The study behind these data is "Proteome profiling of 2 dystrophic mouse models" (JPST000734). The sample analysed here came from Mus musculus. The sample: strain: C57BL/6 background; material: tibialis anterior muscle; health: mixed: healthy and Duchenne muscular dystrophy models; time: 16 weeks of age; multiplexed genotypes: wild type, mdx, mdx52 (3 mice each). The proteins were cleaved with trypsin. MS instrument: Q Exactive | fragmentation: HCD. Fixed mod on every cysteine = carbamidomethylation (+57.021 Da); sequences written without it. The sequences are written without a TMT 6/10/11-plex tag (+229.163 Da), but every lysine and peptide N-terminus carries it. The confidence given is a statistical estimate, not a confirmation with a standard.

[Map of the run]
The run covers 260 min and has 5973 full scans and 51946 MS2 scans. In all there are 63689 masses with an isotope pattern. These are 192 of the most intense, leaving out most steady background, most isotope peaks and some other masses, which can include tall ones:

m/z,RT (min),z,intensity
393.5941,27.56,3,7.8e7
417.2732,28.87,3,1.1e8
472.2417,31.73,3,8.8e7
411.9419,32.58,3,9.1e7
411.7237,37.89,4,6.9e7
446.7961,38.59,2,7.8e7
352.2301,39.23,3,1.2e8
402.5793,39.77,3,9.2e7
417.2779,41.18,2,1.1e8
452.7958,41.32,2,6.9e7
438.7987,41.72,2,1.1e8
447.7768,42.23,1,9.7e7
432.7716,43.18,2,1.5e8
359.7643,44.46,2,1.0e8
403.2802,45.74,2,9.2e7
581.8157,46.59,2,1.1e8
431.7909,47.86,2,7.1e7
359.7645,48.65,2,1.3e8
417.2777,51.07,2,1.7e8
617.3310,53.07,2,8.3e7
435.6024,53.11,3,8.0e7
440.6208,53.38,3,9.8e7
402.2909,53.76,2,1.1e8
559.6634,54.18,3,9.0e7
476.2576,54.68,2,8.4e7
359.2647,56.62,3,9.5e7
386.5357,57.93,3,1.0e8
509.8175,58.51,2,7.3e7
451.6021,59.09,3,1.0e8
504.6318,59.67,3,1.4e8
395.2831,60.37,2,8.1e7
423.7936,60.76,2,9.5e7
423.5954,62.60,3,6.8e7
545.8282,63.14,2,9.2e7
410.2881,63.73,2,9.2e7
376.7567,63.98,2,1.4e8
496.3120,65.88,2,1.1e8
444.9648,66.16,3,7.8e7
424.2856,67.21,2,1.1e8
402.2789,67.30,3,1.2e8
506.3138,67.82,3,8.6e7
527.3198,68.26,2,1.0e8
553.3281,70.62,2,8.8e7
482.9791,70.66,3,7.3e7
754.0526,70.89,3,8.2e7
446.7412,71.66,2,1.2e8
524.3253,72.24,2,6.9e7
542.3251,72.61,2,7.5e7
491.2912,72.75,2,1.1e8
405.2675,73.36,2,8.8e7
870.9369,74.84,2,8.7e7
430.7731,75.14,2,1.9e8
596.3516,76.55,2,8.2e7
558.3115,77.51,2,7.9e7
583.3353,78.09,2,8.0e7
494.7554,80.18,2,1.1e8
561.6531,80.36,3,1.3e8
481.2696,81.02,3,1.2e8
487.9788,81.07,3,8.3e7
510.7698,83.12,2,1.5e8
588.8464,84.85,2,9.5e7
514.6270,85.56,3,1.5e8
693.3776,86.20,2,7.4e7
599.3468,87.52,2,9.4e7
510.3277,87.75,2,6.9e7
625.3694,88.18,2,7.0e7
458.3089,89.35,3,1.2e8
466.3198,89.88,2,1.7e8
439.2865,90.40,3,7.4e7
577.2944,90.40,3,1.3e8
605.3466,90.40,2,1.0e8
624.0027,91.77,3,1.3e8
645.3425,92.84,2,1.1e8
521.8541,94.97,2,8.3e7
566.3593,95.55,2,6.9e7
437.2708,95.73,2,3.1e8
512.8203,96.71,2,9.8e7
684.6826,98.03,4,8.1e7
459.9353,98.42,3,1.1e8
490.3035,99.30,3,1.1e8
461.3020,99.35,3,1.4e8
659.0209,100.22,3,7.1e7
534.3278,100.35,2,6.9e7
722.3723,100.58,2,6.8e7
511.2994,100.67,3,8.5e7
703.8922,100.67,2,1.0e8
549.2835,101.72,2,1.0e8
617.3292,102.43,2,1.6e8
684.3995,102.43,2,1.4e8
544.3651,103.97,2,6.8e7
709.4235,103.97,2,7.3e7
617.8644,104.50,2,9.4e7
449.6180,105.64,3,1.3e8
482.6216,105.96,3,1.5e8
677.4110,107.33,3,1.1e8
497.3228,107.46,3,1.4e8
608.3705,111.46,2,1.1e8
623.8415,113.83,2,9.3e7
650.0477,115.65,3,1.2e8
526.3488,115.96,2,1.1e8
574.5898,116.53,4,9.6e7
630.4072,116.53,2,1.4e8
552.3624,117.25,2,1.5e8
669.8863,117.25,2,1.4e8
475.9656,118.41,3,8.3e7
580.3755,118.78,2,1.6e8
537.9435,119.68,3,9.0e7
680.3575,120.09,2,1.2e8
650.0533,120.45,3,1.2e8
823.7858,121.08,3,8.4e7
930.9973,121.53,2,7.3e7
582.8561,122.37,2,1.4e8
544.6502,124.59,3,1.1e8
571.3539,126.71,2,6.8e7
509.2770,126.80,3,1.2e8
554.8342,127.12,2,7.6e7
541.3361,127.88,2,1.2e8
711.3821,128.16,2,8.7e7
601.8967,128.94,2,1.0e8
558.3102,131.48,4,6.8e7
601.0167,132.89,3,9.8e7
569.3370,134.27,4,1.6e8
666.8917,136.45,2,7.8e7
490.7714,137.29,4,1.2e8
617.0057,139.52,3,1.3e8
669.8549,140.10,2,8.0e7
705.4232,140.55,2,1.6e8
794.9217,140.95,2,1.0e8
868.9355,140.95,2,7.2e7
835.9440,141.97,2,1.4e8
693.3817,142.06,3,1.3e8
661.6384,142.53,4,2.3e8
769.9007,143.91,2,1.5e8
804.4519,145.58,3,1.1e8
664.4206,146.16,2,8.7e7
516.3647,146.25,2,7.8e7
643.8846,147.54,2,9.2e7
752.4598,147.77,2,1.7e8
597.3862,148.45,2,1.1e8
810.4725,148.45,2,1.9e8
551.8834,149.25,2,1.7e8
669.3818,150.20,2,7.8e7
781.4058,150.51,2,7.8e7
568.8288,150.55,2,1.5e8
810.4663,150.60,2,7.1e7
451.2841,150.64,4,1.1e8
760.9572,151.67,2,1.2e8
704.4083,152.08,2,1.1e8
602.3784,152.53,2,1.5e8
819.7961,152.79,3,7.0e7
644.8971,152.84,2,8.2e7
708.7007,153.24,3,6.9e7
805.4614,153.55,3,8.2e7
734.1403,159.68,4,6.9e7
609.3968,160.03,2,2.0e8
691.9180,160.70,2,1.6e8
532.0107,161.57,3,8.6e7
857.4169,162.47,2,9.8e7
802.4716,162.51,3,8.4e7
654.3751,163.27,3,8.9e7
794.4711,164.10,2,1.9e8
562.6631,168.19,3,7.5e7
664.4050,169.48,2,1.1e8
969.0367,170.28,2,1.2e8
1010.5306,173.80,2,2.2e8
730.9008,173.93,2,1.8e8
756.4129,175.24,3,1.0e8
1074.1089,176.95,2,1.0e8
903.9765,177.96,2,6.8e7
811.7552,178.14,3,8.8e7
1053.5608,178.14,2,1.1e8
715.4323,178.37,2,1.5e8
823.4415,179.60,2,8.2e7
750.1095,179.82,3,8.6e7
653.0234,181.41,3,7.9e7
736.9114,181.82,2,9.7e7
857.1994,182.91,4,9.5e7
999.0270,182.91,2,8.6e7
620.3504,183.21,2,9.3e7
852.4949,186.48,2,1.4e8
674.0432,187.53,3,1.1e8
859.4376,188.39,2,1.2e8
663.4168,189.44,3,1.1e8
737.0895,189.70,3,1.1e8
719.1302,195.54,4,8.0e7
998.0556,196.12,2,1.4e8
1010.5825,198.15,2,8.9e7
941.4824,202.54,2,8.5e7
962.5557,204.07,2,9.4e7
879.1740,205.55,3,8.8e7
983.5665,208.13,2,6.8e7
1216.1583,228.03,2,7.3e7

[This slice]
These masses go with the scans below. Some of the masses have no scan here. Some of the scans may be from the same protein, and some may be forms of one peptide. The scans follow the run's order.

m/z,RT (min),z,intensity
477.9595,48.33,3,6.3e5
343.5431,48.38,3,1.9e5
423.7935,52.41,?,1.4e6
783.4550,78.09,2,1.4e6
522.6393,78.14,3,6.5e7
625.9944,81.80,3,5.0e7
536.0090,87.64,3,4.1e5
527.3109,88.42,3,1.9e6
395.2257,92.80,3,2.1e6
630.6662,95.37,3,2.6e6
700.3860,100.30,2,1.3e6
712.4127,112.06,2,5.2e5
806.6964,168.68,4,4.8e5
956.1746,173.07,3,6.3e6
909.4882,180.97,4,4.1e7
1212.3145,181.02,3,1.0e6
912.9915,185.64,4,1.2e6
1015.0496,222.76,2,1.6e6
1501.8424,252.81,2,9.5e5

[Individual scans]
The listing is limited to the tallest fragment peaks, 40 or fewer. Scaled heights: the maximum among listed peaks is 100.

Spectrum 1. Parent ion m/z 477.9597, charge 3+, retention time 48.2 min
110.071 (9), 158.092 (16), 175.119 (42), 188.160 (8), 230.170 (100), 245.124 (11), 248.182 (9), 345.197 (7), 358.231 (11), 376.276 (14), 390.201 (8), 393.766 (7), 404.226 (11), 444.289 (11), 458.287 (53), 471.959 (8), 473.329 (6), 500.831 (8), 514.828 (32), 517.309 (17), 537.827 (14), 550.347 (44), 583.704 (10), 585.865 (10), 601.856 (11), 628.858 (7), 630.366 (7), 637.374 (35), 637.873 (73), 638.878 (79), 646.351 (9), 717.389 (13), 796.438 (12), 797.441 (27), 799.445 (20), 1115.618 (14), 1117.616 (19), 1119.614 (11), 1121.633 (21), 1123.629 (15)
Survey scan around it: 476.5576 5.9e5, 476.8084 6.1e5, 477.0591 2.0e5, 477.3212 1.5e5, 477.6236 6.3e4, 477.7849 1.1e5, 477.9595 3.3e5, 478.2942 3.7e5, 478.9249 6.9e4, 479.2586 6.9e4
Candidate: QKAEIAASR (0.99)
Identified fragments: 175.119 is y1 | 404.226 is y4 | 517.309 is y5 | 646.351 is y6 | 717.389 is y7 | 537.827 is y8^2 | 358.231 is b1 | 393.766 is b3^2 | 458.287 is b4^2 | 514.828 is b5^2 | 550.347 is b6^2 | 585.865 is b7^2 | 158.092 is y1-17 | 245.124 is y2-17 | 471.959 is prec-18^3 | 230.170 is intact tag

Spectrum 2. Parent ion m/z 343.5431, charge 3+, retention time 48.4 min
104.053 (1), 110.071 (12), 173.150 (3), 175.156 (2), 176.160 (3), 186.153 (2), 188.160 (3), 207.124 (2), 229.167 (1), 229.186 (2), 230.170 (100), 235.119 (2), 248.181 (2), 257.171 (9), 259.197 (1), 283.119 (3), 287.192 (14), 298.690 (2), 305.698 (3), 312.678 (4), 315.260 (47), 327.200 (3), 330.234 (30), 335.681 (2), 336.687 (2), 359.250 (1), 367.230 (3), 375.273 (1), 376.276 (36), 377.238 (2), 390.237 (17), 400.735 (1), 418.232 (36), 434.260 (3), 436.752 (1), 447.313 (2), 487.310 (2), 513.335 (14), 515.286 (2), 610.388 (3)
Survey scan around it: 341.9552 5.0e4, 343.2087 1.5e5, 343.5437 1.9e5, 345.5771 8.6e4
Candidate: GLGGPSRR (0.90)
Identified fragments: 515.286 is y4 | 287.192 is b1 | 259.197 is a1 | 230.170 is intact tag

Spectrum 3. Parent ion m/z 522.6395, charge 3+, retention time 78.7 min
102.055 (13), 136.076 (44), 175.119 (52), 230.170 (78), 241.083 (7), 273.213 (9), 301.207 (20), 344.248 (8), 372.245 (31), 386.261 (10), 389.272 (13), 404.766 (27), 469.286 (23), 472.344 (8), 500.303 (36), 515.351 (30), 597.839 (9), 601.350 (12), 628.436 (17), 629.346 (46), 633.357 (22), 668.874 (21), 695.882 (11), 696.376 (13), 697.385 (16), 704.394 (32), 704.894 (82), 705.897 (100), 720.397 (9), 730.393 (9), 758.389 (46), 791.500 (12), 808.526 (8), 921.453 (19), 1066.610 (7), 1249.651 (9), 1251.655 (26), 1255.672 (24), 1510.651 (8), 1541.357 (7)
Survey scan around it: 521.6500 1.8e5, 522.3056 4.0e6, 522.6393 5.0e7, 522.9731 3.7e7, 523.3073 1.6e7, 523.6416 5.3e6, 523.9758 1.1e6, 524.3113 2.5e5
Candidate: AAQEEYIKR (0.99)
Identified fragments: 175.119 is y1 | 808.526 is y4 | 404.766 is y4^2 | 469.286 is y5^2 | 1066.610 is y6 | 597.839 is y7^2 | 633.357 is y8^2 | 301.207 is b1 | 372.245 is b2 | 500.303 is b3 | 629.346 is b4 | 758.389 is b5 | 921.453 is b6 | 515.351 is y2-17 | 628.436 is y3-17 | 791.500 is y4-17 | 273.213 is a1 | 344.248 is a2 | 601.350 is a4 | 730.393 is a5 | 102.055 is imm E | 136.076 is imm Y | 230.170 is intact tag

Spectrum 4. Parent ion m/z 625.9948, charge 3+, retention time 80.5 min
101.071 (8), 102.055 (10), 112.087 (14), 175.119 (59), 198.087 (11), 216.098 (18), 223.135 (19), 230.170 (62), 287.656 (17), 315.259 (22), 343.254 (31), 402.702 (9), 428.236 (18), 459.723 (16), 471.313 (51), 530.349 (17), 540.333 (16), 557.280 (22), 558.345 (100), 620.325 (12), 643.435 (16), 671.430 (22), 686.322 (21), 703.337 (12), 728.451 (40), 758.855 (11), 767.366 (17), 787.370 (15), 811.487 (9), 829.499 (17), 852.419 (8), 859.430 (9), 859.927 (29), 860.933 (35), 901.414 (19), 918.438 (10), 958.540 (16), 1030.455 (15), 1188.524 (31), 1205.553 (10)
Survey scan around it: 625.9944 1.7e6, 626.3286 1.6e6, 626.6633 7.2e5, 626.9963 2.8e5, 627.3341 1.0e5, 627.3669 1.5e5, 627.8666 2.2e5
Candidate: LQSIGTENTEENRR (0.99)
Identified fragments: 175.119 is y1 | 223.135 is y3^2 | 287.656 is y4^2 | 402.702 is y6^2 | 918.438 is y7 | 459.723 is y7^2 | 1205.553 is y10 | 767.366 is y13^2 | 343.254 is b1 | 471.313 is b2 | 558.345 is b3 | 671.430 is b4 | 728.451 is b5 | 829.499 is b6 | 958.540 is b7 | 428.236 is y3-17 | 557.280 is y4-17 | 686.322 is y5-17 | 787.370 is y6-17 | 901.414 is y7-17 | 1030.455 is y8-17 | 1188.524 is y10-17 | 758.855 is y13-17^2 | 540.333 is b3-18 | 811.487 is b6-18 | 315.259 is a1 | 530.349 is a3 | 643.435 is a4 | 620.325 is prec-17^3 | 198.087 is int(QS-18) | 216.098 is int(QS) | 101.071 is imm Q | 102.055 is imm E | 112.087 is imm R-17 | 230.170 is intact tag

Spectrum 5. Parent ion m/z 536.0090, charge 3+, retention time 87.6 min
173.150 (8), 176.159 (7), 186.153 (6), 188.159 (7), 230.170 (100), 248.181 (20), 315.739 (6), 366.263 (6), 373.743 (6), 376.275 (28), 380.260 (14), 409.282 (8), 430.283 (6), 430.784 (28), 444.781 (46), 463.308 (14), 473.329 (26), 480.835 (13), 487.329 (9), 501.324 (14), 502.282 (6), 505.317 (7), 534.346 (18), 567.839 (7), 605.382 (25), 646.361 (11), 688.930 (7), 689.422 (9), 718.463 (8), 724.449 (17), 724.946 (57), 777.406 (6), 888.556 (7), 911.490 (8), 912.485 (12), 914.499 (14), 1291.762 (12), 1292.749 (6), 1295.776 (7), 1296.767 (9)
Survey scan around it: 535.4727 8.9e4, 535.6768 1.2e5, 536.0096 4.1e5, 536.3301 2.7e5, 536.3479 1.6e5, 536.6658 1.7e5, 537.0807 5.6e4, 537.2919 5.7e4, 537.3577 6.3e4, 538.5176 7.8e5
Candidate: KATEIAASK (0.99)
Identified fragments: 376.275 is y1 | 463.308 is y2 | 534.346 is y3 | 605.382 is y4 | 718.463 is y5 | 380.260 is b3^2 | 888.556 is b4 | 444.781 is b4^2 | 501.324 is b5^2 | 230.170 is intact tag

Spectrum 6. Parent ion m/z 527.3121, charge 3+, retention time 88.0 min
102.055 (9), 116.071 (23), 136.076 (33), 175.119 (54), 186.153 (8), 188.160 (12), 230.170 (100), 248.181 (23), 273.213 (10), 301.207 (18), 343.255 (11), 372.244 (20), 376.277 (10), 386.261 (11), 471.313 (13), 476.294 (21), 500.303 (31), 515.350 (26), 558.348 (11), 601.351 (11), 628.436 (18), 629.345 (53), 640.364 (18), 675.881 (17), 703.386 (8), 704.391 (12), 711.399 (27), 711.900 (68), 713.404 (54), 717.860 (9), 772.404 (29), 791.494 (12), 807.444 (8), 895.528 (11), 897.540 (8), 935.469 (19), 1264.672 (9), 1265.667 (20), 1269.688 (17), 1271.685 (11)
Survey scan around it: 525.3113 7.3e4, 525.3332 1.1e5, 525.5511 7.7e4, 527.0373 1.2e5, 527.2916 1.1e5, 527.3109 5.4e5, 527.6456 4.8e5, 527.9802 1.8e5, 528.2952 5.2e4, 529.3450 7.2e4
Compared with scan 3, the neutral mass is about 14.02 Da heavier. The peaks in common include scan 3's b1, b2, b3, b4 and y1. Shifted by that mass, divided by the ion's charge: scan 3's b5 to 772.404, b6 to 935.469, y5^2 to 476.294, y8^2 to 640.364.
Candidate: AAQEE(me)YIKR (0.90)
Identified fragments: 175.119 is y1 | 476.294 is y5^2 | 640.364 is y8^2 | 301.207 is b1 | 372.244 is b2 | 500.303 is b3 | 629.345 is b4 | 772.404 is b5 | 935.469 is b6 | 515.350 is y2-17 | 628.436 is y3-17 | 791.494 is y4-17 | 273.213 is a1 | 601.351 is a4 | 102.055 is imm E | 136.076 is imm Y | 230.170 is intact tag

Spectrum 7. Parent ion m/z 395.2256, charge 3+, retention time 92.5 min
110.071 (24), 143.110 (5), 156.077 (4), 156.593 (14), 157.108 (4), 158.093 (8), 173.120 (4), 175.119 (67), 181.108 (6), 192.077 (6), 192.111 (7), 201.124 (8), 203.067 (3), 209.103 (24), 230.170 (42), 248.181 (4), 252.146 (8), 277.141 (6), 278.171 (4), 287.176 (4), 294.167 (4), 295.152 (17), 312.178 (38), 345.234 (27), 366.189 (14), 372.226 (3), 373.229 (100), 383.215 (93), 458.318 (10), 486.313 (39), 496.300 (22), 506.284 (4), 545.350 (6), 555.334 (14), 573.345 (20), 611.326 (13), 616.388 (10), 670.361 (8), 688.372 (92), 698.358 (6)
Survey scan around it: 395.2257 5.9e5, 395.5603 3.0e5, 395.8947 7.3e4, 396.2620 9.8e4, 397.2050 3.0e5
Candidate: E(me)LSDIAHR (0.90)
Identified fragments: 175.119 is y1 | 312.178 is y2 | 156.593 is y2^2 | 383.215 is y3 | 192.111 is y3^2 | 496.300 is y4 | 611.326 is y5 | 698.358 is y6 | 373.229 is b1 | 486.313 is b2 | 573.345 is b3 | 688.372 is b4 | 157.108 is y1-18 | 158.093 is y1-17 | 294.167 is y2-18 | 295.152 is y2-17 | 366.189 is y3-17 | 555.334 is b3-18 | 670.361 is b4-18 | 345.234 is a1 | 458.318 is a2 | 545.350 is a3 | 181.108 is int(AH-28) | 201.124 is int(LS) | 203.067 is int(SD) | 209.103 is int(AH) | 110.071 is imm H | 230.170 is intact tag

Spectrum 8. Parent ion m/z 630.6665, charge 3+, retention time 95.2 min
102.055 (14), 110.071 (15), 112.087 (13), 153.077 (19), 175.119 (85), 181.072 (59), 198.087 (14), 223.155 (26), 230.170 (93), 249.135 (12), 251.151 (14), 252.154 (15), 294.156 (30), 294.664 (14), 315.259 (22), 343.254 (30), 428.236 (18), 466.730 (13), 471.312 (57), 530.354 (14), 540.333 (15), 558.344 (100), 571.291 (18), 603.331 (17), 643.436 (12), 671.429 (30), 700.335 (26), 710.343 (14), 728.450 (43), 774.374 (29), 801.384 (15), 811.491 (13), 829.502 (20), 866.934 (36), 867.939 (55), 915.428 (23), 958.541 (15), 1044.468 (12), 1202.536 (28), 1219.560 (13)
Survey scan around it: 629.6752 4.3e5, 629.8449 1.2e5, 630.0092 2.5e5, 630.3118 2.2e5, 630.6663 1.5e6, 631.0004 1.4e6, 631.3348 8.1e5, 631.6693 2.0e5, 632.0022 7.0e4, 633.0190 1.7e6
Against scan 4, this peptide measures about 14.02 Da heavier. The peaks in common include scan 4's b1, b2, b3, b4, b5, b6, b7 and y1. Shifted by that mass, divided by the ion's charge: that scan's y4^2 to 294.664, y7^2 to 466.730, y10 to 1219.560, y13^2 to 774.374.
Candidate: LQSIGTENTEE(me)NRR (0.75) / LQSIGTENTE(me)ENRR (0.10)
Identified fragments under the best match: 175.119 is y1 | 294.664 is y4^2 | 466.730 is y7^2 | 1219.560 is y10 | 710.343 is y12^2 | 774.374 is y13^2 | 343.254 is b1 | 471.312 is b2 | 558.344 is b3 | 671.429 is b4 | 728.450 is b5 | 829.502 is b6 | 958.541 is b7 | 428.236 is y3-17 | 571.291 is y4-17 | 700.335 is y5-17 | 801.384 is y6-17 | 915.428 is y7-17 | 1044.468 is y8-17 | 1202.536 is y10-17 | 540.333 is b3-18 | 811.491 is b6-18 | 315.259 is a1 | 530.354 is a3 | 643.436 is a4 | 102.055 is imm E | 112.087 is imm R-17 | 230.170 is intact tag

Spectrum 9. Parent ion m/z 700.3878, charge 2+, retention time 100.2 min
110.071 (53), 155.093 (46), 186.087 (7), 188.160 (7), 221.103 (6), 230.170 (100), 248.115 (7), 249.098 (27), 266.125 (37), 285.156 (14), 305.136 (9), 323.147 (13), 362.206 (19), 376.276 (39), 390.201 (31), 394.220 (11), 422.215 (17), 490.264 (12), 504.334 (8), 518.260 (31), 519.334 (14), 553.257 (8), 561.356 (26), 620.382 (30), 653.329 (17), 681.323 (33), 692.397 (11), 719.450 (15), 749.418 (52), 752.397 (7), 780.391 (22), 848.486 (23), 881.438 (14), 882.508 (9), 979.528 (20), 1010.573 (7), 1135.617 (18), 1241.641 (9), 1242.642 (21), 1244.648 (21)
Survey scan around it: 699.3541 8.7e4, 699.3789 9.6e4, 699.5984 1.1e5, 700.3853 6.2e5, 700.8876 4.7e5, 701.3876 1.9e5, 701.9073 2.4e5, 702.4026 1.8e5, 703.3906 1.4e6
Candidate: CQYVTE(me)K (0.90)
Identified fragments: 376.276 is y1 | 519.334 is y2 | 620.382 is y3 | 719.450 is y4 | 882.508 is y5 | 1010.573 is y6 | 390.201 is b1 | 518.260 is b2 | 681.323 is b3 | 780.391 is b4 | 881.438 is b5 | 362.206 is a1 | 490.264 is a2 | 653.329 is a3 | 752.397 is a4 | 230.170 is intact tag

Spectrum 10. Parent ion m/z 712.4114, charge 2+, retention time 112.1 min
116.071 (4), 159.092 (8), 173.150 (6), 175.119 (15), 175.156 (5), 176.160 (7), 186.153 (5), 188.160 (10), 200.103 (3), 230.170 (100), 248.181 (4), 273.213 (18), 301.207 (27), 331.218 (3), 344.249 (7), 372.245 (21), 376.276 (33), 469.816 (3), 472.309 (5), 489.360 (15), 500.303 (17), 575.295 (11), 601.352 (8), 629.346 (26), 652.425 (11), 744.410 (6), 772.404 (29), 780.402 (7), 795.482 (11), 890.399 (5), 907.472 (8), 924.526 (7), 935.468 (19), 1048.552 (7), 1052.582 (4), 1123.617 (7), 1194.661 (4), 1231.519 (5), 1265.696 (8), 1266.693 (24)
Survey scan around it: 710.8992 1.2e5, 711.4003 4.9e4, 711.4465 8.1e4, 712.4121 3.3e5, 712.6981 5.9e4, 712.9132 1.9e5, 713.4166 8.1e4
Relative to scan 6, the neutral mass is about 156.11 Da lighter. Shared peaks include scan 6's b1, b2, b3, b4, b5 and b6.
Candidate: AAQEE(me)YIK (0.90)
Identified fragments: 376.276 is y1 | 489.360 is y2 | 652.425 is y3 | 795.482 is y4 | 924.526 is y5 | 1052.582 is y6 | 1123.617 is y7 | 301.207 is b1 | 372.245 is b2 | 500.303 is b3 | 629.346 is b4 | 772.404 is b5 | 935.468 is b6 | 1048.552 is b7 | 273.213 is a1 | 344.249 is a2 | 472.309 is a3 | 601.352 is a4 | 744.410 is a5 | 907.472 is a6 | 200.103 is int(AQ) | 230.170 is intact tag

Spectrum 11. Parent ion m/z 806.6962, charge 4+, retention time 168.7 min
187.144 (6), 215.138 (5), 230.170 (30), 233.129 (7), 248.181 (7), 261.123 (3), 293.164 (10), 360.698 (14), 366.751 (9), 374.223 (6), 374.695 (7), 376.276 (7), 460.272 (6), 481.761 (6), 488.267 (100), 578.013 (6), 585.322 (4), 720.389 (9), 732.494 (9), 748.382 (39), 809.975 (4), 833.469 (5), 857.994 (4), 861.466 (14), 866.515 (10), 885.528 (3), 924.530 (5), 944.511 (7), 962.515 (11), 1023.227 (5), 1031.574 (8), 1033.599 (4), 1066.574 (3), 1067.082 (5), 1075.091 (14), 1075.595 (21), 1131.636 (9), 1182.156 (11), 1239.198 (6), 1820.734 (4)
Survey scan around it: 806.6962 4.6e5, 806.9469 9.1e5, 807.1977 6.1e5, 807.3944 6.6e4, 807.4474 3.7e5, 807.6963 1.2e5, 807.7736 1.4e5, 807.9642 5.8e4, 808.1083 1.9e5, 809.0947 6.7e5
Candidate: SGNPYITLSSQDINNKWDTVRK (0.99)
Identified fragments: 376.276 is y1 | 732.494 is y4 | 366.751 is y4^2 | 1033.599 is y6 | 809.975 is y9^2 | 866.515 is y10^2 | 578.013 is y10^3 | 1031.574 is y13^2 | 1075.091 is y14^2 | 1131.636 is y15^2 | 1182.156 is y16^2 | 374.223 is b2 | 488.267 is b3 | 585.322 is b4 | 748.382 is b5 | 861.466 is b6 | 962.515 is b7 | 1075.595 is b8 | 1066.574 is y14-17^2 | 944.511 is b7-18 | 460.272 is a3 | 720.389 is a5 | 833.469 is a6 | 187.144 is int(IT-28) | 215.138 is int(IT) | 233.129 is int(PY-28) | 261.123 is int(PY) | 230.170 is intact tag | 1067.082 is y14-17^2 isotope

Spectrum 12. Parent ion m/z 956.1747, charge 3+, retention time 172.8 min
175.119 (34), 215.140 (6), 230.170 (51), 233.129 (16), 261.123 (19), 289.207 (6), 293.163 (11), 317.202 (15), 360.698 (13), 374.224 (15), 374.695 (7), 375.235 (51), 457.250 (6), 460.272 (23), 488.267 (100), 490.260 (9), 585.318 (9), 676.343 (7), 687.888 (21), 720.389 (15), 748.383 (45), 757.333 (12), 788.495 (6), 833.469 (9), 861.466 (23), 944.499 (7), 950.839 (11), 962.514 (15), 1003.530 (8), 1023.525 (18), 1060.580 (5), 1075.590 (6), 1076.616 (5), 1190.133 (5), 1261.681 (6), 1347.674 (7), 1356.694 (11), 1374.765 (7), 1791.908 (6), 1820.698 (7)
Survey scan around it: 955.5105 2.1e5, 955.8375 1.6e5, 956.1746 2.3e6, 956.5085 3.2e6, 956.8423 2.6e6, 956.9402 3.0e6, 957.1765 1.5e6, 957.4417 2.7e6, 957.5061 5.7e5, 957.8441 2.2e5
Against scan 11, this peptide measures about 357.25 Da lighter. The peaks in common include that scan's b2, b3, b4, b5, b6, b7 and b8. Moved by the same mass, divided by the ion's charge: that scan's y4 to 375.235 (y3 here), y6 to 676.343 (y5 here), y10^2 to 687.888 (y9^2 here), y16^2 to 1003.530 (y15^2 here).
Candidate: SGNPYITLSSQDINNKWDTVR (0.99)
Identified fragments: 175.119 is y1 | 375.235 is y3 | 490.260 is y4 | 676.343 is y5 | 1261.681 is y8 | 1374.765 is y9 | 687.888 is y9^2 | 1791.908 is y13 | 1003.530 is y15^2 | 1190.133 is y18^2 | 317.202 is b1 | 374.224 is b2 | 488.267 is b3 | 585.318 is b4 | 748.383 is b5 | 861.466 is b6 | 962.514 is b7 | 1075.590 is b8 | 944.499 is b7-18 | 289.207 is a1 | 460.272 is a3 | 720.389 is a5 | 833.469 is a6 | 215.140 is int(IT) | 233.129 is int(PY-28) | 261.123 is int(PY) | 230.170 is intact tag

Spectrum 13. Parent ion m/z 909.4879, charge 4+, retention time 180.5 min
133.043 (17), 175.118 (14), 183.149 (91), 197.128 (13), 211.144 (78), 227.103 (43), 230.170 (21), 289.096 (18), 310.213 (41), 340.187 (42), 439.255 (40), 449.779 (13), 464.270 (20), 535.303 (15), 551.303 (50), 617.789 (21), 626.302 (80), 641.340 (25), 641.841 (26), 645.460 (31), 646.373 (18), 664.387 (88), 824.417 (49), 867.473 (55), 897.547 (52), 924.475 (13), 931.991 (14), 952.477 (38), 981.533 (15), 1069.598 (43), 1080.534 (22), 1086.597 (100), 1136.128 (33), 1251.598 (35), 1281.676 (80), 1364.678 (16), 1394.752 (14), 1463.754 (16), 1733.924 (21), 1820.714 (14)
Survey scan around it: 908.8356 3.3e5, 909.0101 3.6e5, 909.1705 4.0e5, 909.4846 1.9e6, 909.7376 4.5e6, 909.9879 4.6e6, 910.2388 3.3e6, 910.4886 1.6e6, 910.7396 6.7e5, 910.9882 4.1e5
Candidate: YASICQQNGIVPIVEPEILPDGDHDLKR (0.99)
Identified fragments: 175.118 is y1 | 645.460 is y3 | 897.547 is y5 | 1069.598 is y7 | 535.303 is y7^2 | 1281.676 is y9 | 641.340 is y9^2 | 1394.752 is y10 | 1733.924 is y13 | 867.473 is y13^2 | 931.991 is y14^2 | 981.533 is y15^2 | 1086.597 is y17^2 | 1136.128 is y18^2 | 464.270 is b2 | 551.303 is b3 | 664.387 is b4 | 824.417 is b5 | 952.477 is b6 | 1080.534 is b7 | 1251.598 is b9 | 1364.678 is b10 | 1463.754 is b11 | 646.373 is b4-18 | 924.475 is a6 | 183.149 is int(PI-28) | 197.128 is int(VP) | 211.144 is int(PI) | 227.103 is int(EP) | 289.096 is int(CQ) | 310.213 is int(IVP) | 340.187 is int(PEI) | 439.255 is int(PIVE) | 133.043 is imm C(cam) | 230.170 is intact tag | 641.841 is y9^2 isotope

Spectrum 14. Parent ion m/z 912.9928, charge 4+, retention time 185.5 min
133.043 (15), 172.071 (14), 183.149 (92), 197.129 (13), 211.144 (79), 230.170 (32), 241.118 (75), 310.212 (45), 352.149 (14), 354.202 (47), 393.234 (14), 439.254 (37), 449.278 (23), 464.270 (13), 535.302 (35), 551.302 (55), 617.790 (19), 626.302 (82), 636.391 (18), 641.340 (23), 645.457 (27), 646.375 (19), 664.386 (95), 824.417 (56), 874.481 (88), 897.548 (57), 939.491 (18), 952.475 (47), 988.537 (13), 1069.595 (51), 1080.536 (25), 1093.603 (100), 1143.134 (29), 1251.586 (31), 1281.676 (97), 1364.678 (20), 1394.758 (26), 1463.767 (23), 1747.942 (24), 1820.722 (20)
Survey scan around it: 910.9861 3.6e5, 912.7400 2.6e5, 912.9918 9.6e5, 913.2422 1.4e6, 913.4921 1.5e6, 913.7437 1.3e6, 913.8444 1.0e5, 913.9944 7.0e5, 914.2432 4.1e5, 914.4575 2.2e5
Compared with scan 13, this peptide measures about 14.02 Da heavier. Recurring here: that scan's b11, y3, y5, y7, y7^2, y9, y9^2 and y10. Shifted by that mass, divided by the ion's charge: scan 13's y13 to 1747.942, y13^2 to 874.481, y15^2 to 988.537, y17^2 to 1093.603, y18^2 to 1143.134.
Candidate: YASICQQNGIVPIVEPE(me)ILPDGDHDLKR (0.85)
Identified fragments: 645.457 is y3 | 897.548 is y5 | 449.278 is y5^2 | 1069.595 is y7 | 535.302 is y7^2 | 1281.676 is y9 | 641.340 is y9^2 | 1394.758 is y10 | 1747.942 is y13 | 874.481 is y13^2 | 988.537 is y15^2 | 1093.603 is y17^2 | 1143.134 is y18^2 | 393.234 is b1 | 464.270 is b2 | 551.302 is b3 | 664.386 is b4 | 824.417 is b5 | 952.475 is b6 | 1080.536 is b7 | 1251.586 is b9 | 1364.678 is b10 | 1463.767 is b11 | 646.375 is b4-18 | 636.391 is a4 | 172.071 is int(NG) | 183.149 is int(PI-28) | 197.129 is int(VP) | 211.144 is int(PI) | 241.118 is int(PE(me)) | 310.212 is int(IVP) | 354.202 is int(PE(me)I) | 439.254 is int(PIVE) | 133.043 is imm C(cam) | 230.170 is intact tag

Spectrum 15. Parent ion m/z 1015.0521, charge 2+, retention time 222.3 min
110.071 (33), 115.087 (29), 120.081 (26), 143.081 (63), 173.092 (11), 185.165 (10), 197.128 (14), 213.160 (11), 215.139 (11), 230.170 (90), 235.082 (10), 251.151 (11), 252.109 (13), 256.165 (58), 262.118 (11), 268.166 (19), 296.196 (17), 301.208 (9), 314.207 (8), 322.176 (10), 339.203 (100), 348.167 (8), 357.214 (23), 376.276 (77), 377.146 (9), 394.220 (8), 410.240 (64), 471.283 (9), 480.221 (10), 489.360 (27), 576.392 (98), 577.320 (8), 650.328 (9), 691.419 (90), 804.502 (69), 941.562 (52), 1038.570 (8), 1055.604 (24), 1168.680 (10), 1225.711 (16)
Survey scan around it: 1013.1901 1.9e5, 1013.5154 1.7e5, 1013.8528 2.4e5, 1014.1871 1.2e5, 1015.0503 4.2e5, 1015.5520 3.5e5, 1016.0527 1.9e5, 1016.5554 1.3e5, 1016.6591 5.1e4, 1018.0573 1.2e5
Candidate: unidentified

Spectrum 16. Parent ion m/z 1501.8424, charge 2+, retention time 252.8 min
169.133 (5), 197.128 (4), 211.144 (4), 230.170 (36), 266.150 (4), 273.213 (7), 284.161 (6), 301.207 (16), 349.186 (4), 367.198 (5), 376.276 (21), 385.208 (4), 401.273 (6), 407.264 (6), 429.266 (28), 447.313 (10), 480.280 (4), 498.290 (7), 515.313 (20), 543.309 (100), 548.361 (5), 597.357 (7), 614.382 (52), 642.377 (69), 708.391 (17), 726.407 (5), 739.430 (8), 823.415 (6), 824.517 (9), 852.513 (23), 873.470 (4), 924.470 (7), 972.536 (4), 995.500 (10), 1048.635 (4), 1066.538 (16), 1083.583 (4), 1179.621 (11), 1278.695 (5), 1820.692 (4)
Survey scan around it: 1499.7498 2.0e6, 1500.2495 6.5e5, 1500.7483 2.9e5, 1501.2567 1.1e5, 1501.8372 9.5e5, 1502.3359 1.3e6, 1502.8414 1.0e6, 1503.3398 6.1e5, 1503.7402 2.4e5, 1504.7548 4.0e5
Candidate: AQNVPLPVSTLVEFVIAATDCTAK (0.99)
Identified fragments: 376.276 is y1 | 447.313 is y2 | 548.361 is y3 | 708.391 is y4 | 823.415 is y5 | 924.470 is y6 | 995.500 is y7 | 1066.538 is y8 | 1179.621 is y9 | 1278.695 is y10 | 301.207 is b1 | 429.266 is b2 | 543.309 is b3 | 642.377 is b4 | 739.430 is b5 | 852.513 is b6 | 1048.635 is b8 | 273.213 is a1 | 401.273 is a2 | 515.313 is a3 | 614.382 is a4 | 824.517 is a6 | 169.133 is int(VP-28) | 197.128 is int(VP) | 211.144 is int(PL) | 266.150 is int(PVS-18) | 284.161 is int(PVS) | 385.208 is int(PVST) | 407.264 is int(VPLP) | 498.290 is int(PVSTL) | 597.357 is int(PVSTLV) | 230.170 is intact tag

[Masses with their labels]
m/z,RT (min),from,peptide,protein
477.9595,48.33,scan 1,QKAEIAASR,Jph2 (or a close relative)
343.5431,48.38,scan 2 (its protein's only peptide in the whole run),GLGGPSRR,Mast3 (rests on one peptide)
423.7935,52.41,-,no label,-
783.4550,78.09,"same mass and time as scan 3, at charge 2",AAQEEYIKR,Aldoa
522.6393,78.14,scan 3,AAQEEYIKR,Aldoa
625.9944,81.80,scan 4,LQSIGTENTEENRR,Aldoa
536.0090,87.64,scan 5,KATEIAASK,Naca
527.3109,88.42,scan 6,AAQEE(me)YIKR,Aldoa
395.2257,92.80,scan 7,E(me)LSDIAHR,Aldoa
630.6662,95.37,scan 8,LQSIGTENTEE(me)NRR (site uncertain),Aldoa
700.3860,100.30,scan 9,CQYVTE(me)K,Aldoa (or a close relative)
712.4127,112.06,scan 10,AAQEE(me)YIK,Aldoa
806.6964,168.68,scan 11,SGNPYITLSSQDINNKWDTVRK,Actn3
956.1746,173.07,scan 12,SGNPYITLSSQDINNKWDTVR,Actn3
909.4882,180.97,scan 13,YASICQQNGIVPIVEPEILPDGDHDLKR,Aldoa (or a close relative)
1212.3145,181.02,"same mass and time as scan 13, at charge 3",YASICQQNGIVPIVEPEILPDGDHDLKR,Aldoa (or a close relative)
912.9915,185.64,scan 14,YASICQQNGIVPIVEPE(me)ILPDGDHDLKR,Aldoa (or a close relative)
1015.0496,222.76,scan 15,no label,-
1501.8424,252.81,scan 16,AQNVPLPVSTLVEFVIAATDCTAK,Ahsg

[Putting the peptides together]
- Scans 3, 4, 6, 7, 8, 9, 10, 13 and 14: 6 peptides of Fructose-bisphosphate aldolase A (Aldoa, P05064). These scans cover residues 15-22, 44-57, 174-208 and 323-331 of its 364 residues. 2 of the peptides could also come from a close relative.
- Scans 11 and 12: 2 peptides of Alpha-actinin-3 (Actn3, O88990). These scans cover residues 601-622 of its 900 residues.